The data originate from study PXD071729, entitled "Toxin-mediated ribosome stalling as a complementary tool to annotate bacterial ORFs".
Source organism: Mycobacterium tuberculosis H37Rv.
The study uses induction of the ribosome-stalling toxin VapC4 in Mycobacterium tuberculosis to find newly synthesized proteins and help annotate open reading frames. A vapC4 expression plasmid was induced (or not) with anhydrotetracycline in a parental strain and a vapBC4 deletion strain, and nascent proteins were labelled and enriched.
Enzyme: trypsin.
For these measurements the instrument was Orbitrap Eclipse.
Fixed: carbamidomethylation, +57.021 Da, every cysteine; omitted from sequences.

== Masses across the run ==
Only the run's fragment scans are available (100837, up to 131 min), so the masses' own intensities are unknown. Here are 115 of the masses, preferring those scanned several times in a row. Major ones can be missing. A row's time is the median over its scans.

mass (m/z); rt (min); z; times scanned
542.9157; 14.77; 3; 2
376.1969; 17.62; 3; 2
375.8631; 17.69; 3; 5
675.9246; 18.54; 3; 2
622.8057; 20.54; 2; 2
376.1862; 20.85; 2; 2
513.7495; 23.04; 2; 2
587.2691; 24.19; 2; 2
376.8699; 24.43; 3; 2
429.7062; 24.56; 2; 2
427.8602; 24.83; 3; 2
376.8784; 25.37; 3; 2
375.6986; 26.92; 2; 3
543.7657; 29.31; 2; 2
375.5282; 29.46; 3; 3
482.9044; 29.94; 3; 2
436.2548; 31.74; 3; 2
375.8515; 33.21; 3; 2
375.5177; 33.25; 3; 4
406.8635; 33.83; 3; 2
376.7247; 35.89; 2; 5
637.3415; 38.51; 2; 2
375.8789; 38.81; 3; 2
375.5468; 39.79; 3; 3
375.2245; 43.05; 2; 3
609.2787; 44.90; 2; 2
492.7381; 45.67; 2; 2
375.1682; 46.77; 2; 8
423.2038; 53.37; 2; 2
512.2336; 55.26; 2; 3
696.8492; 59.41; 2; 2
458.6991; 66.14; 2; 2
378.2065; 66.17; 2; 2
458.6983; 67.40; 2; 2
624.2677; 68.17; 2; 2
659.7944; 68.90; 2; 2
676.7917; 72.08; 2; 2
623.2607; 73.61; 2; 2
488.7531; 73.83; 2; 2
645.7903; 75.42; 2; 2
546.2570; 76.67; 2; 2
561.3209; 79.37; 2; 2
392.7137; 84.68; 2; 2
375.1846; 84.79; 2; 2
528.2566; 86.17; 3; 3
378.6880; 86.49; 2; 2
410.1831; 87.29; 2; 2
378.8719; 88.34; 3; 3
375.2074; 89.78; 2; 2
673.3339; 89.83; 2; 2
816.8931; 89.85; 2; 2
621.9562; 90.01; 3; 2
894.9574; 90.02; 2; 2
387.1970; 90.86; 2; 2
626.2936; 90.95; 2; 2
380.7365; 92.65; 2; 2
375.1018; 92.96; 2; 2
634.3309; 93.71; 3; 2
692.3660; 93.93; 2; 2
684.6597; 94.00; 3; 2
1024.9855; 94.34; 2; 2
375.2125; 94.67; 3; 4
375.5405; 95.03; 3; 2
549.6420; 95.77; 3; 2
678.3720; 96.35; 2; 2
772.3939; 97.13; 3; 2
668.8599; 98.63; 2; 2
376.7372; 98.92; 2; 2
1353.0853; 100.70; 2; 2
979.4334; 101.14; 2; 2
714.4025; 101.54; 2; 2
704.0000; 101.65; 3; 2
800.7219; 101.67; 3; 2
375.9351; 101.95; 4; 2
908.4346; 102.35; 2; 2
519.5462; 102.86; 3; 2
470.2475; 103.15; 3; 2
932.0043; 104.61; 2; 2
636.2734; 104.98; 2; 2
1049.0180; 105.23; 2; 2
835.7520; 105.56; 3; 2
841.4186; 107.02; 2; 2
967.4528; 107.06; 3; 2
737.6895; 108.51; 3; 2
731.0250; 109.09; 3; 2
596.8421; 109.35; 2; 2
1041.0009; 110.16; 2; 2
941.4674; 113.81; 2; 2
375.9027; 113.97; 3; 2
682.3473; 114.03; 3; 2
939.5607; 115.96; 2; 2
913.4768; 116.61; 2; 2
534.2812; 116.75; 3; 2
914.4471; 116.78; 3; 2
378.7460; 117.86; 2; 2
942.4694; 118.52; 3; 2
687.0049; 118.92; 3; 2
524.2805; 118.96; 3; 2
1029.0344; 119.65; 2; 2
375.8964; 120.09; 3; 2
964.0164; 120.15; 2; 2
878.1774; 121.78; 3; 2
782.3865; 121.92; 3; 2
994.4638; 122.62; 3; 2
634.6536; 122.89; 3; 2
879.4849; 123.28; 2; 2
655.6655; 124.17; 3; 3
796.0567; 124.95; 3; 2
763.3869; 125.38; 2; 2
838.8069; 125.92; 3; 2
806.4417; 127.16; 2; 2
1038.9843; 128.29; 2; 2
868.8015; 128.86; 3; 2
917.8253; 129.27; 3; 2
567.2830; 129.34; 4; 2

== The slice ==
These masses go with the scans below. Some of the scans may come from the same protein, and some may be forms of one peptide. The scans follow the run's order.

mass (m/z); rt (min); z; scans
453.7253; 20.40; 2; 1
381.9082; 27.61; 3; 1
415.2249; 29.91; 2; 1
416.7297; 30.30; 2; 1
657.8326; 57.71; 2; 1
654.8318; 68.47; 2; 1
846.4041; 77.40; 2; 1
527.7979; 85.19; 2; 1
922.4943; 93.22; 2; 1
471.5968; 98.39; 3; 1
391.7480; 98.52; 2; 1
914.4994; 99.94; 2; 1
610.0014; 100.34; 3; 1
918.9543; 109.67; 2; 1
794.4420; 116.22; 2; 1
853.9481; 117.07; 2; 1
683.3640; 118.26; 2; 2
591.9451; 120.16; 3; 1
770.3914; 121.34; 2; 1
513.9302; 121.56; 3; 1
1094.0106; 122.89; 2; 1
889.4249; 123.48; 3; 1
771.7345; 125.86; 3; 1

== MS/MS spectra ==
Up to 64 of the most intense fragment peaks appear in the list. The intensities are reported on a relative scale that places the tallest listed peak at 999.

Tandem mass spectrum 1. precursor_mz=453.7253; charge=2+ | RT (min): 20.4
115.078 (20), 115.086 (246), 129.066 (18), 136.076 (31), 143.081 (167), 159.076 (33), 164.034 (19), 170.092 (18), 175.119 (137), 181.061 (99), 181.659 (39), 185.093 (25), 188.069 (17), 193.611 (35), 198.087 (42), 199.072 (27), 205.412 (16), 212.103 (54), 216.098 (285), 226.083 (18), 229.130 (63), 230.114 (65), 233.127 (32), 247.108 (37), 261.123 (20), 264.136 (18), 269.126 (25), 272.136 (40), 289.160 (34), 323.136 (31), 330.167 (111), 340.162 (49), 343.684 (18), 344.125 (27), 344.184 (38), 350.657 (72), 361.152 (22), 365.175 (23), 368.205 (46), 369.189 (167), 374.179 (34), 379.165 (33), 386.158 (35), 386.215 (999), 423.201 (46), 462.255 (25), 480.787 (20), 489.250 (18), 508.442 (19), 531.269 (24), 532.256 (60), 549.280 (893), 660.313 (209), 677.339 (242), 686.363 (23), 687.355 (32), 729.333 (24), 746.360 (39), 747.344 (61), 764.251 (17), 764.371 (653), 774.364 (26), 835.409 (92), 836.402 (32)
Ranking:
#1 AASQYPNR | 0.99
Protein: 4-hydroxyphenylalkanoate adenylyltransferase (fadD29, P95141)
Marked peaks: a(2)+ = 115.09; imm(Y) = 136.08; b(2)+ = 143.08; internal-AS = 159.08; y(1)+ = 175.12; internal-SQ-H2O = 198.09; b(3)-H2O+ = 212.10; internal-SQ = 216.10; b(3)+ = 230.11; internal-YP-CO = 233.13; internal-YP = 261.12; y(2)-NH3+ = 272.14; y(2)+ = 289.16; b(4)-H2O+ = 340.16; internal-SQY-H2O = 361.15; y(3)-H2O+ = 368.21; y(3)-NH3+ = 369.19; y(6)-NH3++ = 374.18; internal-SQY = 379.17; y(3)+ = 386.22; y(4)-H2O+ = 531.27; y(4)-NH3+ = 532.26; y(4)+ = 549.28; y(5)-NH3+ = 660.31; y(5)+ = 677.34; y(6)-H2O+ = 746.36; y(6)-NH3+ = 747.34; y(6)+ = 764.37; y(7)+ = 835.41

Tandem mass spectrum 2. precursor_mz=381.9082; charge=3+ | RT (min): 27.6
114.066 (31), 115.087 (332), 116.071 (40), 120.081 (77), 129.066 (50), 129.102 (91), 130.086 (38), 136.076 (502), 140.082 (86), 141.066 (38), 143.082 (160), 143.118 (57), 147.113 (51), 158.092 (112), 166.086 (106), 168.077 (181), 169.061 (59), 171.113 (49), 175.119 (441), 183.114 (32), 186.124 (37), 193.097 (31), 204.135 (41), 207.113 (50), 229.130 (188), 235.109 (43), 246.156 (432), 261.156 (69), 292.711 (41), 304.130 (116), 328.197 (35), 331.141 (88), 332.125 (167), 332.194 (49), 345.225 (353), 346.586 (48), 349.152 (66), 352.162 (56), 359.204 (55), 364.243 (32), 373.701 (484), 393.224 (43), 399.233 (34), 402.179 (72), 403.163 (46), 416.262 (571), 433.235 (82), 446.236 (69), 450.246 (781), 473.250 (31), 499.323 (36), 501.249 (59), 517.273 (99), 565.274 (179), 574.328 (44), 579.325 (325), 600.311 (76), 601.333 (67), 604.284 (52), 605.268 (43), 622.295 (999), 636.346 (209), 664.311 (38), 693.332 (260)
Ranking:
#1 KKEIIVTAGGK | 0.90
Protein: Long-chain-fatty-acid--CoA ligase FadD15 (fadD15, O53521)
Marked peaks: b(2)++ = 129.10; y(1)-NH3+ = 130.09; y(1)+ = 147.11; y(2)-H2O+ = 186.12; y(2)+ = 204.14; y(3)+ = 261.16; y(4)+ = 332.19; y(5)+ = 433.24; b(4)+ = 499.32
Probably mixed in: AAGDGFAR, charge 2, m/z 382.69; its peaks: b(2)+ = 143.08; y(1)+ = 175.12; y(2)+ = 246.16; y(3)+ = 393.22; y(4)+ = 450.25; y(5)+ = 565.27; y(6)+ = 622.30; y(7)+ = 693.33

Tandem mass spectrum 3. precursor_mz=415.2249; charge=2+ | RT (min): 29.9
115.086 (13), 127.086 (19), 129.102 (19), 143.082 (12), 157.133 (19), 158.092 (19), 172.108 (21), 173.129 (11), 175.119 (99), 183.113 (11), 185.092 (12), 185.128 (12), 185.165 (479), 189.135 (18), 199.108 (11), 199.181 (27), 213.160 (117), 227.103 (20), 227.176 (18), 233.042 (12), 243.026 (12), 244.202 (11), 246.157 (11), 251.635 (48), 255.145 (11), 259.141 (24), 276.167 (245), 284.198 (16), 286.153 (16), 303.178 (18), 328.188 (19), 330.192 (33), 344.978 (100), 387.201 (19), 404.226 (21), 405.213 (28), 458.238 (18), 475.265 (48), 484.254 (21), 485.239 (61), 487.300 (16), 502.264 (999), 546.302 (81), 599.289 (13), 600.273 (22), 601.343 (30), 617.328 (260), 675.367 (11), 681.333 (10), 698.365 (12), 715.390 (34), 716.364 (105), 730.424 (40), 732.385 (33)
Ranking:
#1 IVDPETR | 0.99
Protein: 4-hydroxyphenylalkanoate adenylyltransferase (fadD29, P95141)
Marked peaks: y(1)-NH3+ = 158.09; y(1)+ = 175.12; a(2)+ = 185.17; internal-PE-CO = 199.11; b(2)+ = 213.16; internal-PE = 227.10; y(4)++ = 251.64; y(2)-NH3+ = 259.14; y(2)+ = 276.17; b(3)+ = 328.19; y(3)-H2O+ = 387.20; y(3)+ = 405.21; y(4)-H2O+ = 484.25; y(4)-NH3+ = 485.24; y(4)+ = 502.26; y(6)+ = 716.36

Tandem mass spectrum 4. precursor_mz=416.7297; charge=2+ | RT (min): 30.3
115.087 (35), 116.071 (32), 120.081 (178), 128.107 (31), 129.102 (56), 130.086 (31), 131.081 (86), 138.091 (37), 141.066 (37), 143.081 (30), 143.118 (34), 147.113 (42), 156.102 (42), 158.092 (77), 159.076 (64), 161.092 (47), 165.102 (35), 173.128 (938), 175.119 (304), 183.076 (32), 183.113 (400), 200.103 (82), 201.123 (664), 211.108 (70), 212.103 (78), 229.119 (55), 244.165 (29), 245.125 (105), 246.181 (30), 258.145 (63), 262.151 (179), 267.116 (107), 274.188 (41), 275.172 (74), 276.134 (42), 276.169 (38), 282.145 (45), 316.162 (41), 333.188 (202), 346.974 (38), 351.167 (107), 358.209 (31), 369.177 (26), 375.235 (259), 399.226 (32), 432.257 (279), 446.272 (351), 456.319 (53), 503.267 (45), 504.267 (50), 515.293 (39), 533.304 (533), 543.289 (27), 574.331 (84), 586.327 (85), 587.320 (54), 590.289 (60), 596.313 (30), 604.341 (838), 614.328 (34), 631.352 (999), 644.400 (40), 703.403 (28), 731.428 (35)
Ranking:
#1 EVASAISR | 0.99
Protein: 4-hydroxyphenylalkanoate adenylyltransferase (fadD29, P95141)
Marked peaks: internal-AS-CO = 131.08; internal-AS-H2O = 141.07; y(1)-NH3+ = 158.09; internal-AS = 159.08; y(1)+ = 175.12; a(2)+ = 201.12; b(2)-H2O+ = 211.11; b(2)+ = 229.12; y(2)-NH3+ = 245.13; internal-VAS = 258.15; y(2)+ = 262.15; b(3)-H2O+ = 282.15; y(3)-NH3+ = 358.21; b(4)-H2O+ = 369.18; y(3)+ = 375.24; y(4)+ = 446.27; y(5)-H2O+ = 515.29; y(5)+ = 533.30; y(6)-H2O+ = 586.33; y(6)-NH3+ = 587.32; y(6)+ = 604.34; y(7)+ = 703.40

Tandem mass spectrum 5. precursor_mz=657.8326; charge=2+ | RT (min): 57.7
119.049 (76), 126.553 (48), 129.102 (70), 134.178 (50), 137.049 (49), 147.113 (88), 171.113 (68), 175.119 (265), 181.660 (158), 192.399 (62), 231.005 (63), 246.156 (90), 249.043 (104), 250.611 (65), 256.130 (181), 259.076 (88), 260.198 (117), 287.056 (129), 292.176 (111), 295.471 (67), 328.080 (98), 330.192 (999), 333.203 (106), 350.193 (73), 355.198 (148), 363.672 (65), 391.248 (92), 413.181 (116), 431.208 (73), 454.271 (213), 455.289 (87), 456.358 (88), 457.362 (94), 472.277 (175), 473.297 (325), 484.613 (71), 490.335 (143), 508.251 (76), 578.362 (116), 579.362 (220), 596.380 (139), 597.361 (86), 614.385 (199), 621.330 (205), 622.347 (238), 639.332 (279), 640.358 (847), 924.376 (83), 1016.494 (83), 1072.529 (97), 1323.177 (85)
Ranking: no peptide assigned

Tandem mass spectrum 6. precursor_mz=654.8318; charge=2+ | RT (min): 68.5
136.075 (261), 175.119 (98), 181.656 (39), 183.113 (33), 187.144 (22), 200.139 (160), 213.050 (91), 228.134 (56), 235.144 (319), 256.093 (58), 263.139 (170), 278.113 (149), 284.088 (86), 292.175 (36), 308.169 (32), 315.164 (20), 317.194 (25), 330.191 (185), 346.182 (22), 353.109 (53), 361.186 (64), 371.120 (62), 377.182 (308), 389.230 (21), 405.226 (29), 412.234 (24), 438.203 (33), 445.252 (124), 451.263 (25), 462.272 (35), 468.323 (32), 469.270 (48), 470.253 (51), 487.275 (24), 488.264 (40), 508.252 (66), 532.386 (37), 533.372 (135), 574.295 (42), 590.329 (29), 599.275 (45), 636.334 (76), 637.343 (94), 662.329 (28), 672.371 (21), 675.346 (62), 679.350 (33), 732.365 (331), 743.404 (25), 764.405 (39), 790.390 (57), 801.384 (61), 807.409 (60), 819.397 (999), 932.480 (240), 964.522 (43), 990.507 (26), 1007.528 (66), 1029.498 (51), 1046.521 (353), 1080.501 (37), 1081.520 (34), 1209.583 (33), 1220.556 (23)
Ranking:
#1 VYNISGTEGAAAR | 0.99
Protein: Vesiculogenesis and immune response regulator (virR, P96277)
Marked peaks: imm(Y) = 136.08; y(1)+ = 175.12; internal-NI-CO = 200.14; internal-NI = 228.13; a(2)+ = 235.14; b(2)+ = 263.14; internal-YN = 278.11; y(3)+ = 317.19; b(3)+ = 377.18; y(5)+ = 445.25; y(6)+ = 574.30; y(7)+ = 675.35; y(8)+ = 732.37; y(9)-H2O+ = 801.38; y(9)+ = 819.40; y(10)+ = 932.48; y(11)-NH3+ = 1029.50; y(11)+ = 1046.52; y(12)+ = 1209.58

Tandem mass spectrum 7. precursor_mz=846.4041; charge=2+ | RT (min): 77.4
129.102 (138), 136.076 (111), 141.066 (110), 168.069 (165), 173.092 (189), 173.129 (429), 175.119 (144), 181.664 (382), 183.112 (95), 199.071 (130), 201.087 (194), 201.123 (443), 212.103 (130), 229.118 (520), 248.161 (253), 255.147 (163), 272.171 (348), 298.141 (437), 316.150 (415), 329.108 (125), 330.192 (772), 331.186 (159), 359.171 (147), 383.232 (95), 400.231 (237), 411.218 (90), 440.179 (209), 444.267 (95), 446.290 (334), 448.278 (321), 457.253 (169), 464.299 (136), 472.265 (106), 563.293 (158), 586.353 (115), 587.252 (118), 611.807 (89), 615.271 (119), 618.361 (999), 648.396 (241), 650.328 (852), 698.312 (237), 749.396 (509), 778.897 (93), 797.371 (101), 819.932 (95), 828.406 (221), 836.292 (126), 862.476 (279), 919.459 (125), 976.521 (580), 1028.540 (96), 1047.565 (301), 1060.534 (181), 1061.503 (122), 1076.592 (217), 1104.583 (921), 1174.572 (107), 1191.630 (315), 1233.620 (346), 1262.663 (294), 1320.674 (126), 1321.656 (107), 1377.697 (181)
Ranking:
#1 AENGSEGANLVSYGAPR | 0.99
Protein: 4-hydroxyphenylalkanoate adenylyltransferase (fadD29, P95141)
Marked peaks: imm(Y) = 136.08; a(2)+ = 173.09; y(1)+ = 175.12; b(2)+ = 201.09; y(2)-NH3+ = 255.15; y(2)+ = 272.17; y(4)+ = 400.23; y(5)+ = 563.29; y(6)+ = 650.33; y(7)+ = 749.40; y(8)+ = 862.48; y(9)+ = 976.52; y(10)+ = 1047.57; y(11)+ = 1104.58; y(12)+ = 1233.62; y(13)+ = 1320.67; y(14)+ = 1377.70
Probably mixed in: VESIADGGSQVTVTVTK, charge 2, m/z 845.95; its peaks: b(2)+ = 229.12; y(2)+ = 248.16; b(3)+ = 316.15; y(4)+ = 448.28; y(6)+ = 648.40; y(11)+ = 1076.59; y(12)+ = 1191.63; y(13)+ = 1262.66

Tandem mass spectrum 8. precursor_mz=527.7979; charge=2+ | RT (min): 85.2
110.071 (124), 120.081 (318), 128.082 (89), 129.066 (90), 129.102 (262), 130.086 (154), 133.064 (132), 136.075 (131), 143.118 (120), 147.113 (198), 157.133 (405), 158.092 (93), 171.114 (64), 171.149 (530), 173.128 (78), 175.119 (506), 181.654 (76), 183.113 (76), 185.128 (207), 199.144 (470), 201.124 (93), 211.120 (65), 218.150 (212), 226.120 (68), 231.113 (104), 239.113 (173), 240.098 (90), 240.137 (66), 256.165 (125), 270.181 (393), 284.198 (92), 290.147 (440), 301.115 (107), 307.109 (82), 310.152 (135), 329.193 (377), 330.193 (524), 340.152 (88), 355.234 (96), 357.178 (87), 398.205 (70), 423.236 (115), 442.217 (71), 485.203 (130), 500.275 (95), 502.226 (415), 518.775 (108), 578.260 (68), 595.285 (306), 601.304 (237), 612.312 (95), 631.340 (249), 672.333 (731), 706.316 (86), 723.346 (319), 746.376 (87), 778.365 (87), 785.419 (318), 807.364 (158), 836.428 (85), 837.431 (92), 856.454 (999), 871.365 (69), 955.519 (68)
Ranking:
#1 VVAIAVPDDR | 0.99
Protein: 4-hydroxyphenylalkanoate adenylyltransferase (fadD29, P95141)
Marked peaks: internal-VA-CO = 143.12; internal-AI-CO = 157.13; y(1)-NH3+ = 158.09; internal-VA = 171.11; a(2)+ = 171.15; y(1)+ = 175.12; internal-AI = 185.13; b(2)+ = 199.14; internal-AIA = 256.17; b(3)+ = 270.18; internal-VAI = 284.20; y(2)+ = 290.15; internal-VAIA = 355.23; y(4)-NH3+ = 485.20; y(4)+ = 502.23; y(5)+ = 601.30; y(6)+ = 672.33; y(7)+ = 785.42; y(8)+ = 856.45; y(9)+ = 955.52

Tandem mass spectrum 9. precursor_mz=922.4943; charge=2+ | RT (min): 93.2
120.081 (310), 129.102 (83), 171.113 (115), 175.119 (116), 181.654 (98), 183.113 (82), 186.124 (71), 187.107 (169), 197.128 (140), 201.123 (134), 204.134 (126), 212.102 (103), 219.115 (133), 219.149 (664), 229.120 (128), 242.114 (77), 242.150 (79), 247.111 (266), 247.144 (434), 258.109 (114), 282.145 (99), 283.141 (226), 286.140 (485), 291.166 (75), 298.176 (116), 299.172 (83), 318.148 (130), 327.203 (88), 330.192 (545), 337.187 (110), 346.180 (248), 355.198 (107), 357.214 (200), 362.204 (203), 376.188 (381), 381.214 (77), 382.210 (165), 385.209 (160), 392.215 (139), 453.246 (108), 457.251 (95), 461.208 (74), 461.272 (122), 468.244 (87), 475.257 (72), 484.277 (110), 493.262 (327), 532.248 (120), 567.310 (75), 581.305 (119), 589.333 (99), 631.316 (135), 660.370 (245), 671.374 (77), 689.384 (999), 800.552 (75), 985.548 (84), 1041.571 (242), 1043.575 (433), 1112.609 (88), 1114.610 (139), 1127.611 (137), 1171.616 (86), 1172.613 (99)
Ranking:
#1 VADVVM[Oxidation]VAPGSIPVTTSGK | 0.99
Protein: 4-hydroxyphenylalkanoate adenylyltransferase (fadD29, P95141)
Marked peaks: y(1)-H2O+ = 129.10; b(2)+ = 171.11; y(2)-H2O+ = 186.12; y(2)-NH3+ = 187.11; y(2)+ = 204.13; internal-PGS = 242.11; b(3)+ = 286.14; y(3)+ = 291.17; internal-SIP = 298.18; internal-M[Oxidation]VA = 318.15; internal-VVM[Oxidation] = 346.18; internal-PGSI = 355.20; a(4)+ = 357.21; b(4)+ = 385.21; y(4)+ = 392.22; internal-DVVM[Oxidation] = 461.21; y(5)-H2O+ = 475.26; b(5)+ = 484.28; y(5)+ = 493.26; b(6)-CH4SO+ = 567.31; b(6)+ = 631.32; y(7)-H2O+ = 671.37; y(7)+ = 689.38; y(11)+ = 1043.58; y(12)+ = 1114.61
Probably mixed in: FVEVAADAPNAVAQVSAGK, charge 2, m/z 922.48; its peaks: b(2)+ = 247.14; y(4)+ = 362.20; b(3)+ = 376.19; y(5)+ = 461.27; y(6)+ = 589.33; y(7)+ = 660.37; y(11)+ = 1041.57; y(12)+ = 1112.61

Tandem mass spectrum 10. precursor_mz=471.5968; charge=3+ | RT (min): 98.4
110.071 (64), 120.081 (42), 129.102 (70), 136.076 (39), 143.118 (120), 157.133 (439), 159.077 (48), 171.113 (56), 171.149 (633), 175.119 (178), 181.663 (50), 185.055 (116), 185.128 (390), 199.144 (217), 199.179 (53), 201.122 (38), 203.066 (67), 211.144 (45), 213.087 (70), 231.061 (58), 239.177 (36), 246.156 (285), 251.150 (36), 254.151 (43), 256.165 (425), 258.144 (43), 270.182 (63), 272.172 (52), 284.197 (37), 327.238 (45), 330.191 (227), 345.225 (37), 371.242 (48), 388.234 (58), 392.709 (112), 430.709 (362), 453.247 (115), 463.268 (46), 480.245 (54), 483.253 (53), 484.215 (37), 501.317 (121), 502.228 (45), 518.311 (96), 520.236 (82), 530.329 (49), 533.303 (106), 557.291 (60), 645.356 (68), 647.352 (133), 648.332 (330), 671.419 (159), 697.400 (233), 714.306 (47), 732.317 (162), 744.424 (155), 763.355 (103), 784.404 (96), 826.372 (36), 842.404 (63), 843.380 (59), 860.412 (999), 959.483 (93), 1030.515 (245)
Against scan 8, this peptide measures about 358.19 Da heavier. Recurring here: that scan's b(2)+ and b(3)+. Shifted by that mass: that scan's y(1)+ to 533.30 (y(4)+ here), y(2)+ to 648.33 (y(5)+ here), y(4)+ to 860.41 (y(7)+ here), y(5)+ to 959.48 (y(8)+ here), y(6)+ to 1030.52 (y(9)+ here).
Ranking:
#1 VVAIAVPDDRTEK | 0.99
Protein: 4-hydroxyphenylalkanoate adenylyltransferase (fadD29, P95141)
Marked peaks: y(1)-H2O+ = 129.10; a(2)+ = 171.15; b(2)+ = 199.14; internal-AIA = 256.17; y(2)-H2O+ = 258.14; b(3)+ = 270.18; internal-VAI = 284.20; y(7)++ = 430.71; y(8)++ = 480.25; internal-PDDR = 484.22; internal-DRTE = 502.23; y(4)+ = 533.30; y(5)+ = 648.33; internal-PDDRTE = 714.31; y(6)+ = 763.36; y(7)-H2O+ = 842.40; y(7)-NH3+ = 843.38; y(7)+ = 860.41; y(8)+ = 959.48; y(9)+ = 1030.52

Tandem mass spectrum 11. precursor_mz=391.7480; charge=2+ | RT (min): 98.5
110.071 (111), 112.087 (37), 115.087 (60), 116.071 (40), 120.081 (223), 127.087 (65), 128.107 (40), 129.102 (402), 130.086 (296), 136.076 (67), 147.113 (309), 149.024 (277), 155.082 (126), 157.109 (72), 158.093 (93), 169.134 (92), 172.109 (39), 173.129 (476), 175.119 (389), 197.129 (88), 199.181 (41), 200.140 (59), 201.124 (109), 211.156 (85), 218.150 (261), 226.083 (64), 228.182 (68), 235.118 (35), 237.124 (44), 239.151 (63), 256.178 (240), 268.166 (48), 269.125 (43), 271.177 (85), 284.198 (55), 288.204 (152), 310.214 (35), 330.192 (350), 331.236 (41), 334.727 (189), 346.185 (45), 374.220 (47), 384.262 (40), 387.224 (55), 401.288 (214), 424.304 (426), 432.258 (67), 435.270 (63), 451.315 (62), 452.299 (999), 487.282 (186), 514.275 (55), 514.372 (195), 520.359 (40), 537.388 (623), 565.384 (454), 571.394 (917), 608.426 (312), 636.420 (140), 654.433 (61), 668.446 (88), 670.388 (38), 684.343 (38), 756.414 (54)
Ranking:
#1 GGPGLLLR | 0.99
Protein: Long-chain-fatty-acid--CoA ligase FadD15 (fadD15, O53521)
Marked peaks: imm(R-NH3) = 112.09; y(1)-H2O+ = 157.11; y(1)-NH3+ = 158.09; y(1)+ = 175.12; internal-PGL = 268.17; b(4)+ = 269.13; y(2)-NH3+ = 271.18; internal-GLL = 284.20; y(2)+ = 288.20; y(6)++ = 334.73; y(3)-NH3+ = 384.26; y(3)+ = 401.29; y(4)+ = 514.37; y(5)+ = 571.39; y(6)+ = 668.45
Probably mixed in: RVPVIAK, charge 2, m/z 391.77; its peaks: y(1)+ = 147.11; y(2)+ = 218.15; b(2)+ = 256.18; y(3)+ = 331.24; b(4)+ = 452.30; b(5)+ = 565.38; b(6)+ = 636.42

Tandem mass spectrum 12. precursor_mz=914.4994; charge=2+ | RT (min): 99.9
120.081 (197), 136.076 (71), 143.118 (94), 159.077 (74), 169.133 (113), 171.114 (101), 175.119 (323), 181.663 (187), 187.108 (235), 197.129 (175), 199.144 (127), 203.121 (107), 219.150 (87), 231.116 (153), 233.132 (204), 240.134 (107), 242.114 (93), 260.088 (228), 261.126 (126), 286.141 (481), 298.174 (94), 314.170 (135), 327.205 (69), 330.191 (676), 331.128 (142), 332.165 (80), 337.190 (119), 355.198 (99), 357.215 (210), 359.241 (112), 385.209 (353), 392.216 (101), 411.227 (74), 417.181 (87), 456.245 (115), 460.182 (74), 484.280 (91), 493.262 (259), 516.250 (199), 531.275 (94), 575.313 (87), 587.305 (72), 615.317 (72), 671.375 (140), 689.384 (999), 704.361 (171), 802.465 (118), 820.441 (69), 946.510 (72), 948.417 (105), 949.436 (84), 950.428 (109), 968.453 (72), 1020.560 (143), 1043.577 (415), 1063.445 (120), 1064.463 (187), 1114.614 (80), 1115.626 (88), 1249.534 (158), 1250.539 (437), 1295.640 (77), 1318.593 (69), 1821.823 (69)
Relative to scan 9, the neutral mass is about 15.99 Da lighter. The peaks in common include scan 9's b(3)+, b(4)+, b(5)+, y(4)+, y(5)+, y(7)+, y(11)+ and y(12)+. Moved by the same mass: that scan's b(6)+ to 615.32.
Ranking:
#1 VADVVMVAPGSIPVTTSGK | 0.99
Protein: 4-hydroxyphenylalkanoate adenylyltransferase (fadD29, P95141)
Marked peaks: a(2)+ = 143.12; b(2)+ = 171.11; y(2)-NH3+ = 187.11; internal-PGS = 242.11; b(3)+ = 286.14; internal-DVV = 314.17; internal-PGSI = 355.20; a(4)+ = 357.22; b(4)+ = 385.21; y(4)+ = 392.22; b(5)+ = 484.28; y(5)+ = 493.26; b(6)+ = 615.32; y(7)-H2O+ = 671.38; y(7)+ = 689.38; y(8)+ = 802.47; y(17)-H2O++ = 820.44; y(11)+ = 1043.58; y(12)+ = 1114.61; y(12)+ iso1 = 1115.63
Probably mixed in: ASGDFVWDEDESEALR, charge 2, m/z 913.40; its peaks: b(2)+ = 159.08; y(1)+ = 175.12; b(4)+ = 331.13; y(3)+ = 359.24; y(5)+ = 575.31; y(6)+ = 704.36; y(10)+ = 1249.53

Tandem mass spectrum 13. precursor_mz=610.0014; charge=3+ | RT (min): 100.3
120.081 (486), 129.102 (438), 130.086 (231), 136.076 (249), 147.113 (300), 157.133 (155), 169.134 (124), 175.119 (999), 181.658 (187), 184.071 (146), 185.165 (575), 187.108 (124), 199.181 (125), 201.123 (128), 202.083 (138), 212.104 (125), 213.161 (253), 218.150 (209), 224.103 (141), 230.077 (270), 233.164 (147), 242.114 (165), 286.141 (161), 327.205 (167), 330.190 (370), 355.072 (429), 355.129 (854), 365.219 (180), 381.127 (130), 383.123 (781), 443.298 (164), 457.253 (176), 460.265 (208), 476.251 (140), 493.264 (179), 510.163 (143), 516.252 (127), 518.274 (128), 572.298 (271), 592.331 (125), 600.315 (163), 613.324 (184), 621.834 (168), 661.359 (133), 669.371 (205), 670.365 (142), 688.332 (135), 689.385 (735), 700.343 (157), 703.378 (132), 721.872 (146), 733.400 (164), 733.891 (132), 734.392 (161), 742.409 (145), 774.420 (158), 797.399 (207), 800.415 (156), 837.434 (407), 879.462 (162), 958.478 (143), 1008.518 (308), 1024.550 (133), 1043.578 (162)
Same neutral mass as scan 12, in a different charge state and at about the same time. The peaks in common include scan 12's b(3)+, y(5)+, y(7)+ and y(11)+.
Ranking:
#1 VADVVMVAPGSIPVTTSGK | 0.90
Protein: 4-hydroxyphenylalkanoate adenylyltransferase (fadD29, P95141)
Marked peaks: y(1)-H2O+ = 129.10; y(1)-NH3+ = 130.09; y(1)+ = 147.11; y(2)-NH3+ = 187.11; b(3)+ = 286.14; y(5)+ = 493.26; y(6)+ = 592.33; y(7)+ = 689.39; b(11)-H2O+ = 1008.52; y(11)+ = 1043.58

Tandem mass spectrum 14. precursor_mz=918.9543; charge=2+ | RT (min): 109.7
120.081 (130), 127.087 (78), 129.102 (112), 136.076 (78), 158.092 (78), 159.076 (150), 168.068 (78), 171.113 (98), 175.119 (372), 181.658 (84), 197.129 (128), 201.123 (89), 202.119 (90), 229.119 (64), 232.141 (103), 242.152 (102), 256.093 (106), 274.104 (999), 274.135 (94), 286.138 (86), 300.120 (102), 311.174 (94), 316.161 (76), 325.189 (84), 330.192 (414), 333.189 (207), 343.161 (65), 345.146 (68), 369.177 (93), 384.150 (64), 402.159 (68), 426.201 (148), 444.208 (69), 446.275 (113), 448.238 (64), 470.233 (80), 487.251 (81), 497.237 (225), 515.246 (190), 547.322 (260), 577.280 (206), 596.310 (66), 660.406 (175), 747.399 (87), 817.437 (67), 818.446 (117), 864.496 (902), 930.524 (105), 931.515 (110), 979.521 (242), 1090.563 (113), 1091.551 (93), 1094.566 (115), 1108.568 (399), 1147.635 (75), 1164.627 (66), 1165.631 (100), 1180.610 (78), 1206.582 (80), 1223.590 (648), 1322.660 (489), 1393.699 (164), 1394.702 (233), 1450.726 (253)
Ranking:
#1 TGDLGAVDEDGFLTITGR | 0.99
Protein: Long-chain-fatty-acid--CoA ligase FadD15 (fadD15, O53521)
Marked peaks: imm(F) = 120.08; y(1)-NH3+ = 158.09; b(2)+ = 159.08; internal-LG = 171.11; y(1)+ = 175.12; internal-DL-CO = 201.12; internal-DL = 229.12; y(2)+ = 232.14; internal-LGA = 242.15; b(3)-H2O+ = 256.09; b(3)+ = 274.10; internal-GDL = 286.14; y(3)-NH3+ = 316.16; y(3)+ = 333.19; internal-GDLG = 343.16; b(4)-H2O+ = 369.18; b(5)-H2O+ = 426.20; b(5)+ = 444.21; y(4)+ = 446.28; a(6)+ = 487.25; b(6)-H2O+ = 497.24; b(6)+ = 515.25; y(5)+ = 547.32; b(7)-H2O+ = 596.31; y(6)+ = 660.41; y(8)+ = 864.50; y(9)+ = 979.52; y(10)-H2O+ = 1090.56; y(10)-NH3+ = 1091.55; y(10)+ = 1108.57; y(11)+ = 1223.59; y(12)+ = 1322.66; y(13)+ = 1393.70; y(13)+ iso1 = 1394.70; y(14)+ = 1450.73

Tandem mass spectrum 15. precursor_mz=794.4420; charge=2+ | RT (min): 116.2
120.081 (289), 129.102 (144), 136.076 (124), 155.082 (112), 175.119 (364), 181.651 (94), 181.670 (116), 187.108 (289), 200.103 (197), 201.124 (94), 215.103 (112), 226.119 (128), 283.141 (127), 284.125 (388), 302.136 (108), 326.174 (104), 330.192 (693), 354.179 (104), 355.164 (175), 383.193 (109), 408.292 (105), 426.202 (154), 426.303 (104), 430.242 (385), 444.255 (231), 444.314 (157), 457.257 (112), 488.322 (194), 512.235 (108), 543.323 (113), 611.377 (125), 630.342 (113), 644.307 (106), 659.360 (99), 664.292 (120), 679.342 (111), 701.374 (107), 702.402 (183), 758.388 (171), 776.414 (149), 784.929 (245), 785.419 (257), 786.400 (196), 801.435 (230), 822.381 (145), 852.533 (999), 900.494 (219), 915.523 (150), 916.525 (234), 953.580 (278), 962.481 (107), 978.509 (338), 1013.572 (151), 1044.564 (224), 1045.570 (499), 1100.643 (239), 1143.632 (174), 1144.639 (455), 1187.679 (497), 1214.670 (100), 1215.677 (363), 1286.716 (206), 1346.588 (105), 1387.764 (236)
Ranking:
#1 DVSVSFTPVLIPASR | 0.99
Protein: N-acetyl-gamma-glutamyl-phosphate reductase (argC, P9WPZ9)
Marked peaks: imm(F) = 120.08; y(1)+ = 175.12; a(2)+ = 187.11; b(2)+ = 215.10; b(3)-H2O+ = 284.13; b(3)+ = 302.14; b(4)-H2O+ = 383.19; y(4)+ = 430.24; y(5)+ = 543.32; y(8)+ = 852.53; y(9)+ = 953.58; y(10)+ = 1100.64; y(11)+ = 1187.68
Probably mixed in: QATAAVENVVDTIVR, charge 2, m/z 793.43; its peaks: b(2)+ = 200.10; y(4)+ = 488.32; y(8)+ = 915.52; y(9)+ = 1044.56; y(10)+ = 1143.63; y(11)+ = 1214.67

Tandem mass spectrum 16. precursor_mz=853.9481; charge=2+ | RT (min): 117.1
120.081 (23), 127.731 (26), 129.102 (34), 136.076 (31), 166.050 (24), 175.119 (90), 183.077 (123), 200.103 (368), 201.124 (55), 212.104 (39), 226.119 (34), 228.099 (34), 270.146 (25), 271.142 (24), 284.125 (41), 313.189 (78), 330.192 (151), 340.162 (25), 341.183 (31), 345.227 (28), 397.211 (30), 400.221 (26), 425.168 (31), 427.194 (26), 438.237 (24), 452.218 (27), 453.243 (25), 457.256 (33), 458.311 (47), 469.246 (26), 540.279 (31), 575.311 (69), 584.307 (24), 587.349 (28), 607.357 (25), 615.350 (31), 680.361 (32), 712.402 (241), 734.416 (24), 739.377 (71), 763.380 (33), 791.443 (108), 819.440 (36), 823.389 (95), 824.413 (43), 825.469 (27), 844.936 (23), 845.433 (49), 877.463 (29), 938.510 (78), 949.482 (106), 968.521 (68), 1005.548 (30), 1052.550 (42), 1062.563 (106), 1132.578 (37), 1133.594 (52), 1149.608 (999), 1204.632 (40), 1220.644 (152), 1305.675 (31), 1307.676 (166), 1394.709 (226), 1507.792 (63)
Ranking:
#1 AQISSAPNFGFELAVR | 0.99
Protein: 4-hydroxyphenylalkanoate adenylyltransferase (fadD29, P95141)
Marked peaks: imm(F) = 120.08; y(1)+ = 175.12; b(2)-NH3+ = 183.08; b(2)+ = 200.10; internal-IS = 201.12; internal-PN = 212.10; b(3)+ = 313.19; y(3)+ = 345.23; b(4)+ = 400.22; y(4)+ = 458.31; b(5)-H2O+ = 469.25; b(6)-H2O+ = 540.28; y(10)++ = 575.31; y(5)+ = 587.35; y(6)+ = 734.42; y(7)+ = 791.44; precursor-H2O++ = 844.94; precursor-NH3++ = 845.43; y(8)+ = 938.51; y(9)+ = 1052.55; y(10)-NH3+ = 1132.58; y(10)+ = 1149.61; y(11)+ = 1220.64; y(12)+ = 1307.68; y(13)+ = 1394.71; y(14)+ = 1507.79

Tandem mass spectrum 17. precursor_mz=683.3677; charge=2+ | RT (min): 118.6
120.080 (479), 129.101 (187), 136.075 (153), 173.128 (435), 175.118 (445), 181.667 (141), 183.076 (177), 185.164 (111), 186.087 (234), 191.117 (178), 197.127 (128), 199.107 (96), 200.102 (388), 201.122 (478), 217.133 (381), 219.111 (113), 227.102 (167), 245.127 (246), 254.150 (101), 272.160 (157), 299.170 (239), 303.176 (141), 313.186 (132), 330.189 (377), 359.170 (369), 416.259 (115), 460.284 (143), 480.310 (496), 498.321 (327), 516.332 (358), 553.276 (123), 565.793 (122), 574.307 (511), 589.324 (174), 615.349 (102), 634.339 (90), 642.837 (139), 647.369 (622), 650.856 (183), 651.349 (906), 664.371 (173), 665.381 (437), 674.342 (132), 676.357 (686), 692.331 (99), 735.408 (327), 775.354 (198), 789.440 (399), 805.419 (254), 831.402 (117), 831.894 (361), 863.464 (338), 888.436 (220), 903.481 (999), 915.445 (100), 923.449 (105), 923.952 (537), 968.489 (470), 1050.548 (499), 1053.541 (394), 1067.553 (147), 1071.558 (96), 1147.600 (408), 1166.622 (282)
Ranking:
#1 FAPFNLSETAIR | 0.90
Protein: 4-hydroxyphenylalkanoate adenylyltransferase (fadD29, P95141)
Marked peaks: imm(F) = 120.08; y(1)+ = 175.12; a(2)+ = 191.12; b(2)+ = 219.11; internal-PFN = 359.17; y(4)+ = 460.28; y(10)-NH3++ = 565.79; y(10)++ = 574.31; y(5)+ = 589.32; y(6)+ = 676.36; y(7)+ = 789.44; y(8)+ = 903.48; y(9)+ = 1050.55; y(10)+ = 1147.60

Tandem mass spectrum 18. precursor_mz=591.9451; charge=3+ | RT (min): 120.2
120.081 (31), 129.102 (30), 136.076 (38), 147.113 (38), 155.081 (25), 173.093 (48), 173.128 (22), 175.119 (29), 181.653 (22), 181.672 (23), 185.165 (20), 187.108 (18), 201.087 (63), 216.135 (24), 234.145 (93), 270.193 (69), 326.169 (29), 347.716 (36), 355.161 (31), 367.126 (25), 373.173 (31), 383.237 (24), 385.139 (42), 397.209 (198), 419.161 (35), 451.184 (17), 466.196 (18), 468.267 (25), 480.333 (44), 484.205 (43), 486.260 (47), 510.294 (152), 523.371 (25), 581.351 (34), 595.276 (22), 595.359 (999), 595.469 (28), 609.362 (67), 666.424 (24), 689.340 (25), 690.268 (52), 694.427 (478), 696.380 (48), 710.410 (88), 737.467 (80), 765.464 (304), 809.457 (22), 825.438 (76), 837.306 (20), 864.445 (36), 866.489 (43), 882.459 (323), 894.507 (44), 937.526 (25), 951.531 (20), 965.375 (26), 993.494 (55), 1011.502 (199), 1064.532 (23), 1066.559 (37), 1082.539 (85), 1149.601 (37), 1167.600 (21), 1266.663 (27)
Ranking:
#1 RTSDDDM[Oxidation]AGLDLGHVR | 0.90
Protein: 4-hydroxyphenylalkanoate adenylyltransferase (fadD29, P95141)
Marked peaks: y(1)+ = 175.12; b(7)++ = 419.16; y(4)+ = 468.27; y(5)+ = 581.35; b(6)+ = 690.27; y(6)+ = 696.38; y(7)+ = 809.46; b(7)+ = 837.31; y(8)+ = 866.49; y(9)+ = 937.53; b(9)+ = 965.38; y(10)-H2O+ = 1066.56
Probably mixed in: RIPLDVAEGDTVIYSK, charge 3, m/z 592.66; its peaks: y(1)+ = 147.11; y(2)+ = 234.15; b(2)+ = 270.19; y(3)+ = 397.21; b(4)+ = 480.33; y(4)+ = 510.29; b(5)+ = 595.36; y(5)+ = 609.36; b(6)+ = 694.43; y(6)+ = 710.41; b(7)+ = 765.46; y(7)+ = 825.44; y(8)+ = 882.46; b(8)+ = 894.51; b(9)+ = 951.53; y(9)+ = 1011.50; y(10)+ = 1082.54; b(11)+ = 1167.60; b(12)+ = 1266.66

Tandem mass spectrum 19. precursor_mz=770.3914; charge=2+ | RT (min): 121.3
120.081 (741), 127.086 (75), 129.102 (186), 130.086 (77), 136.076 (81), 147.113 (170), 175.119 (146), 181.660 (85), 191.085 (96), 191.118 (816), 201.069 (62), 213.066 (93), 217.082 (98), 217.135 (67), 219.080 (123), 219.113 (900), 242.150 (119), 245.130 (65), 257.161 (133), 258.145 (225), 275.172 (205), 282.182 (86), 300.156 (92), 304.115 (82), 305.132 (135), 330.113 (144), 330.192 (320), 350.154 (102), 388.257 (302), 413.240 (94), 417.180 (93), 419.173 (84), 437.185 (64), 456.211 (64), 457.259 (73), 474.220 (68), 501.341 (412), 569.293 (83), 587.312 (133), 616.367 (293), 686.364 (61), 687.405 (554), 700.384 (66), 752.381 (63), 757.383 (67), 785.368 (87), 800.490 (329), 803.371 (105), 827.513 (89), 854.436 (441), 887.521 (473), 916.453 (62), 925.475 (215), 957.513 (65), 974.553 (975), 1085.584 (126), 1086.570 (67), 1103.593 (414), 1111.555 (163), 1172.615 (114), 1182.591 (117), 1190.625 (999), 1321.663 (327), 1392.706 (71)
Ranking:
#1 FAMSESSLADLLQK | 0.99
Protein: 4-hydroxyphenylalkanoate adenylyltransferase (fadD29, P95141)
Marked peaks: imm(F) = 120.08; y(1)-H2O+ = 129.10; y(1)-NH3+ = 130.09; y(1)+ = 147.11; internal-MS-CO = 191.09; a(2)+ = 191.12; internal-MS-H2O = 201.07; internal-SE = 217.08; internal-MS = 219.08; b(2)+ = 219.11; internal-LQ = 242.15; y(2)-H2O+ = 257.16; y(2)-NH3+ = 258.15; y(2)+ = 275.17; internal-LAD = 300.16; internal-SES = 304.12; b(3)+ = 350.15; y(3)+ = 388.26; internal-LADL = 413.24; b(4)-H2O+ = 419.17; b(4)+ = 437.19; y(4)+ = 501.34; y(5)+ = 616.37; y(6)+ = 687.41; y(7)+ = 800.49; y(8)+ = 887.52; y(9)+ = 974.55; y(10)-H2O+ = 1085.58; y(10)-NH3+ = 1086.57; y(10)+ = 1103.59; y(11)-H2O+ = 1172.62; y(11)+ = 1190.63; y(12)+ = 1321.66; y(13)+ = 1392.71

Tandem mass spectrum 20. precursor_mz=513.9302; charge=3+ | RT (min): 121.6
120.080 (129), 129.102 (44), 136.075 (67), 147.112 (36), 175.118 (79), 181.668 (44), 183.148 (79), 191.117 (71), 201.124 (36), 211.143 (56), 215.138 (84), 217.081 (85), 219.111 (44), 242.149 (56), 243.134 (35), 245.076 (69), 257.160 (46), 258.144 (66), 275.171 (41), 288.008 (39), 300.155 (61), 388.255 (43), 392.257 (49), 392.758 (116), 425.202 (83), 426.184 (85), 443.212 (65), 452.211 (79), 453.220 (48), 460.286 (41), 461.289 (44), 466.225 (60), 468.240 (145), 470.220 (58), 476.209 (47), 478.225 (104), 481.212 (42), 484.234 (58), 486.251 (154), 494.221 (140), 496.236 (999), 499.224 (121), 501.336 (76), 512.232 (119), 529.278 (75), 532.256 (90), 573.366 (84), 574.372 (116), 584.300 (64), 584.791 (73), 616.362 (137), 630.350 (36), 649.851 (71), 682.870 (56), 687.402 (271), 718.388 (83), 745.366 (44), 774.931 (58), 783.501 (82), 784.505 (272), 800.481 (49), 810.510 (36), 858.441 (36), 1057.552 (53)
Same neutral mass as scan 19, at another charge and at about the same time. Shared peaks include scan 19's b(2)+, y(1)+, y(2)+, y(3)+, y(4)+, y(5)+, y(6)+ and y(7)+.
Ranking:
#1 FAMSESSLADLLQK | 0.99
Protein: 4-hydroxyphenylalkanoate adenylyltransferase (fadD29, P95141)
Marked peaks: imm(F) = 120.08; y(1)-H2O+ = 129.10; y(1)+ = 147.11; a(2)+ = 191.12; b(2)+ = 219.11; y(2)-H2O+ = 257.16; y(2)-NH3+ = 258.14; y(2)+ = 275.17; y(3)+ = 388.26; y(4)+ = 501.34; y(5)+ = 616.36; y(6)+ = 687.40; y(7)+ = 800.48

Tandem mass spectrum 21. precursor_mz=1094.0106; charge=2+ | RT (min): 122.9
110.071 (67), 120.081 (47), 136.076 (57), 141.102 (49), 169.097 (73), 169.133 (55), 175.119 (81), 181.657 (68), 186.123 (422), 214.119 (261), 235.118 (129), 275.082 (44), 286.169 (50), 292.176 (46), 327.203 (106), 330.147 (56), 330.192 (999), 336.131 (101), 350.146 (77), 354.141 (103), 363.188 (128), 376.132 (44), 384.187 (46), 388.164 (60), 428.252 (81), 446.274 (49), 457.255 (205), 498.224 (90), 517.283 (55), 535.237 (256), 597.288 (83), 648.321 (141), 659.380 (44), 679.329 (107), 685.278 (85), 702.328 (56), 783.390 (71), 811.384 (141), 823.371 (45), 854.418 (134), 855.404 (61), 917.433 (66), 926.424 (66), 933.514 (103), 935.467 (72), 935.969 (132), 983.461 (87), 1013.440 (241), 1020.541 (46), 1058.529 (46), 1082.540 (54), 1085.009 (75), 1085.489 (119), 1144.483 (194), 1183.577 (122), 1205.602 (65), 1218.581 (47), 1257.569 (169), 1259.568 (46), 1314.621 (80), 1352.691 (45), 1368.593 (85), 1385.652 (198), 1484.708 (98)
Ranking:
#1 NVITNCVQLMSDYIGDSEK selected as M+1 | 0.99
Protein: 4-hydroxyphenylalkanoate adenylyltransferase (fadD29, P95141)
Marked peaks: imm(Y) = 136.08; a(2)+ = 186.12; b(2)+ = 214.12; internal-NC = 275.08; b(3)+ = 327.20; y(3)+ = 363.19; internal-TNC = 376.13; internal-CVQ = 388.16; b(4)+ = 428.25; y(9)-H2O++ = 498.22; y(5)+ = 535.24; y(6)+ = 648.32; b(6)+ = 702.33; b(7)-H2O+ = 783.39; y(7)+ = 811.38; y(9)+ = 1013.44; precursor-NH3++ = 1085.01; y(10)+ = 1144.48; y(11)+ = 1257.57; y(12)-NH3+ = 1368.59; y(13)+ = 1484.71

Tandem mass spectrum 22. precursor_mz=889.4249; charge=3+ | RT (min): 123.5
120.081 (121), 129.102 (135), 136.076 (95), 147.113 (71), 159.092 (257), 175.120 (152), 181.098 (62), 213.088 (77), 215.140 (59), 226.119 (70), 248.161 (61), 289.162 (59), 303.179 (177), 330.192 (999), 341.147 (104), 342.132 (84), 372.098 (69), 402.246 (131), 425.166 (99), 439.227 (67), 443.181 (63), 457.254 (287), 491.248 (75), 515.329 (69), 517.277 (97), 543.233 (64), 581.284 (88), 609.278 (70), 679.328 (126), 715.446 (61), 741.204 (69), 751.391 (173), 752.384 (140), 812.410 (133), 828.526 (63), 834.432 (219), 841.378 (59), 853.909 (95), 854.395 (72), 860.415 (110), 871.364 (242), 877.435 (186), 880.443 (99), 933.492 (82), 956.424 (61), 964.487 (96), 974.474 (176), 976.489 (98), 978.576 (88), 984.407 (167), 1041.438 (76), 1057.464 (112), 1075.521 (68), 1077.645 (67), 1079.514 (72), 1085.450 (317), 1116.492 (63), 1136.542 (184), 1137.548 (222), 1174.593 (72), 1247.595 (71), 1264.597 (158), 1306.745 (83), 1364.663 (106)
Ranking:
#1 M[Oxidation]ENPAGTVGEIWVQGDNVGLGYWR selected as M+2 | 0.85
#2 anything else | 0.15
Protein: 4-hydroxyphenylalkanoate adenylyltransferase (fadD29, P95141)
Marked peaks: imm(Y) = 136.08; imm(W) = 159.09; y(1)+ = 175.12; b(2)-CH4SO+ = 213.09; internal-PAG = 226.12; y(4)+ = 581.28; y(6)+ = 751.39; y(8)+ = 964.49; y(17)++ = 974.47; b(10)-H2O+ = 984.41; y(9)+ = 1079.51; y(10)+ = 1136.54; y(21)++ = 1137.55; y(11)-NH3+ = 1247.60; y(11)+ = 1264.60

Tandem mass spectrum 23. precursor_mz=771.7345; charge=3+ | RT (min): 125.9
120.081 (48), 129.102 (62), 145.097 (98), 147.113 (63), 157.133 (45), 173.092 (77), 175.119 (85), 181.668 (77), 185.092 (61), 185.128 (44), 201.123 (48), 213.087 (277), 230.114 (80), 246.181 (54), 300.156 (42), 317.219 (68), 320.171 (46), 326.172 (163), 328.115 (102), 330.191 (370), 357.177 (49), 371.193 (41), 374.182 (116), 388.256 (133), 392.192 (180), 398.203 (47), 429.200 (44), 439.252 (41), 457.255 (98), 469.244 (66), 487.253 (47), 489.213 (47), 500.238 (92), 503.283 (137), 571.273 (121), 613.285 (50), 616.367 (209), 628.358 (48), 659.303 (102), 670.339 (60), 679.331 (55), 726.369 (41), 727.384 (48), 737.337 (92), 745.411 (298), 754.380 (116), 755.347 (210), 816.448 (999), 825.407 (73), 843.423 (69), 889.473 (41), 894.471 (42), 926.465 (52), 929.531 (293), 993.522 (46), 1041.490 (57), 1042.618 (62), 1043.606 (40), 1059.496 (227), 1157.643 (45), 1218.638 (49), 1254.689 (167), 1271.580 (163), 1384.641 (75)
Ranking:
#1 TAGASVGDLATDPDLIAEIDAAVK | 0.99
Protein: Long-chain-fatty-acid--CoA ligase FadD15 (fadD15, O53521)
Marked peaks: y(1)-H2O+ = 129.10; a(2)+ = 145.10; y(1)+ = 147.11; internal-LA-CO = 157.13; b(2)+ = 173.09; internal-DP-CO = 185.09; internal-LA = 185.13; internal-DP = 213.09; b(3)+ = 230.11; y(2)+ = 246.18; internal-DLA = 300.16; y(3)+ = 317.22; internal-PDL = 326.17; internal-DPD = 328.12; internal-GDLA = 357.18; internal-IDAA = 371.19; y(4)+ = 388.26; internal-AEID = 429.20; internal-PDLI = 439.25; b(6)-H2O+ = 469.24; b(6)+ = 487.25; y(5)+ = 503.28; y(6)+ = 616.37; b(8)+ = 659.30; y(7)+ = 745.41; b(9)-H2O+ = 754.38; y(8)+ = 816.45; b(10)-H2O+ = 825.41; b(10)+ = 843.42; b(11)-H2O+ = 926.47; y(9)+ = 929.53; b(12)-H2O+ = 1041.49; y(10)+ = 1042.62; b(12)+ = 1059.50; y(11)+ = 1157.64; y(12)+ = 1254.69; b(14)+ = 1271.58

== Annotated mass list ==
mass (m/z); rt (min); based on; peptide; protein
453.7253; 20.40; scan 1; AASQYPNR; fadD29
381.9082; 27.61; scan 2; KKEIIVTAGGK; fadD15
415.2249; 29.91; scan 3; IVDPETR; fadD29
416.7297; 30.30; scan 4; EVASAISR; fadD29
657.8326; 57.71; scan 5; unassigned; -
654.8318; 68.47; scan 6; VYNISGTEGAAAR; virR
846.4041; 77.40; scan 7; AENGSEGANLVSYGAPR; fadD29
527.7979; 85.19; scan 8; VVAIAVPDDR; fadD29
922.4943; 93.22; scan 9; VADVVM[Oxidation]VAPGSIPVTTSGK; fadD29
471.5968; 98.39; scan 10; VVAIAVPDDRTEK; fadD29
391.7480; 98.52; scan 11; GGPGLLLR; fadD15
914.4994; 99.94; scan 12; VADVVMVAPGSIPVTTSGK; fadD29
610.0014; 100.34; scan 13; VADVVMVAPGSIPVTTSGK; fadD29
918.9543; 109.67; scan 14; TGDLGAVDEDGFLTITGR; fadD15
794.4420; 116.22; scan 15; DVSVSFTPVLIPASR; argC
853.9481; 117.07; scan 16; AQISSAPNFGFELAVR; fadD29
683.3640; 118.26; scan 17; FAPFNLSETAIR; fadD29
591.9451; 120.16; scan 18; RTSDDDM[Oxidation]AGLDLGHVR; fadD29
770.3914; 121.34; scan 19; FAMSESSLADLLQK; fadD29
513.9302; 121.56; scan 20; FAMSESSLADLLQK; fadD29
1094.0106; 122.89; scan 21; NVITNCVQLMSDYIGDSEK selected as M+1; fadD29
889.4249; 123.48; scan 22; M[Oxidation]ENPAGTVGEIWVQGDNVGLGYWR selected as M+2; fadD29
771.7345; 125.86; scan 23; TAGASVGDLATDPDLIAEIDAAVK; fadD15

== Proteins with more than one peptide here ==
- Scans 1, 3, 4, 7, 8, 9, 10, 12, 13, 16, 17, 18, 19, 20, 21 and 22: 13 peptides of 4-hydroxyphenylalkanoate adenylyltransferase (fadD29, P95141). These scans cover residues 36-57, 227-245, 300-331, 352-363, 402-418, 424-454, 527-539, 566-573 and 579-597 of its 619 residues.
- Scans 2, 11, 14 and 23: 4 peptides of Long-chain-fatty-acid--CoA ligase FadD15 (fadD15, O53521). These scans cover residues 317-324, 443-471 and 522-545 of its 600 residues.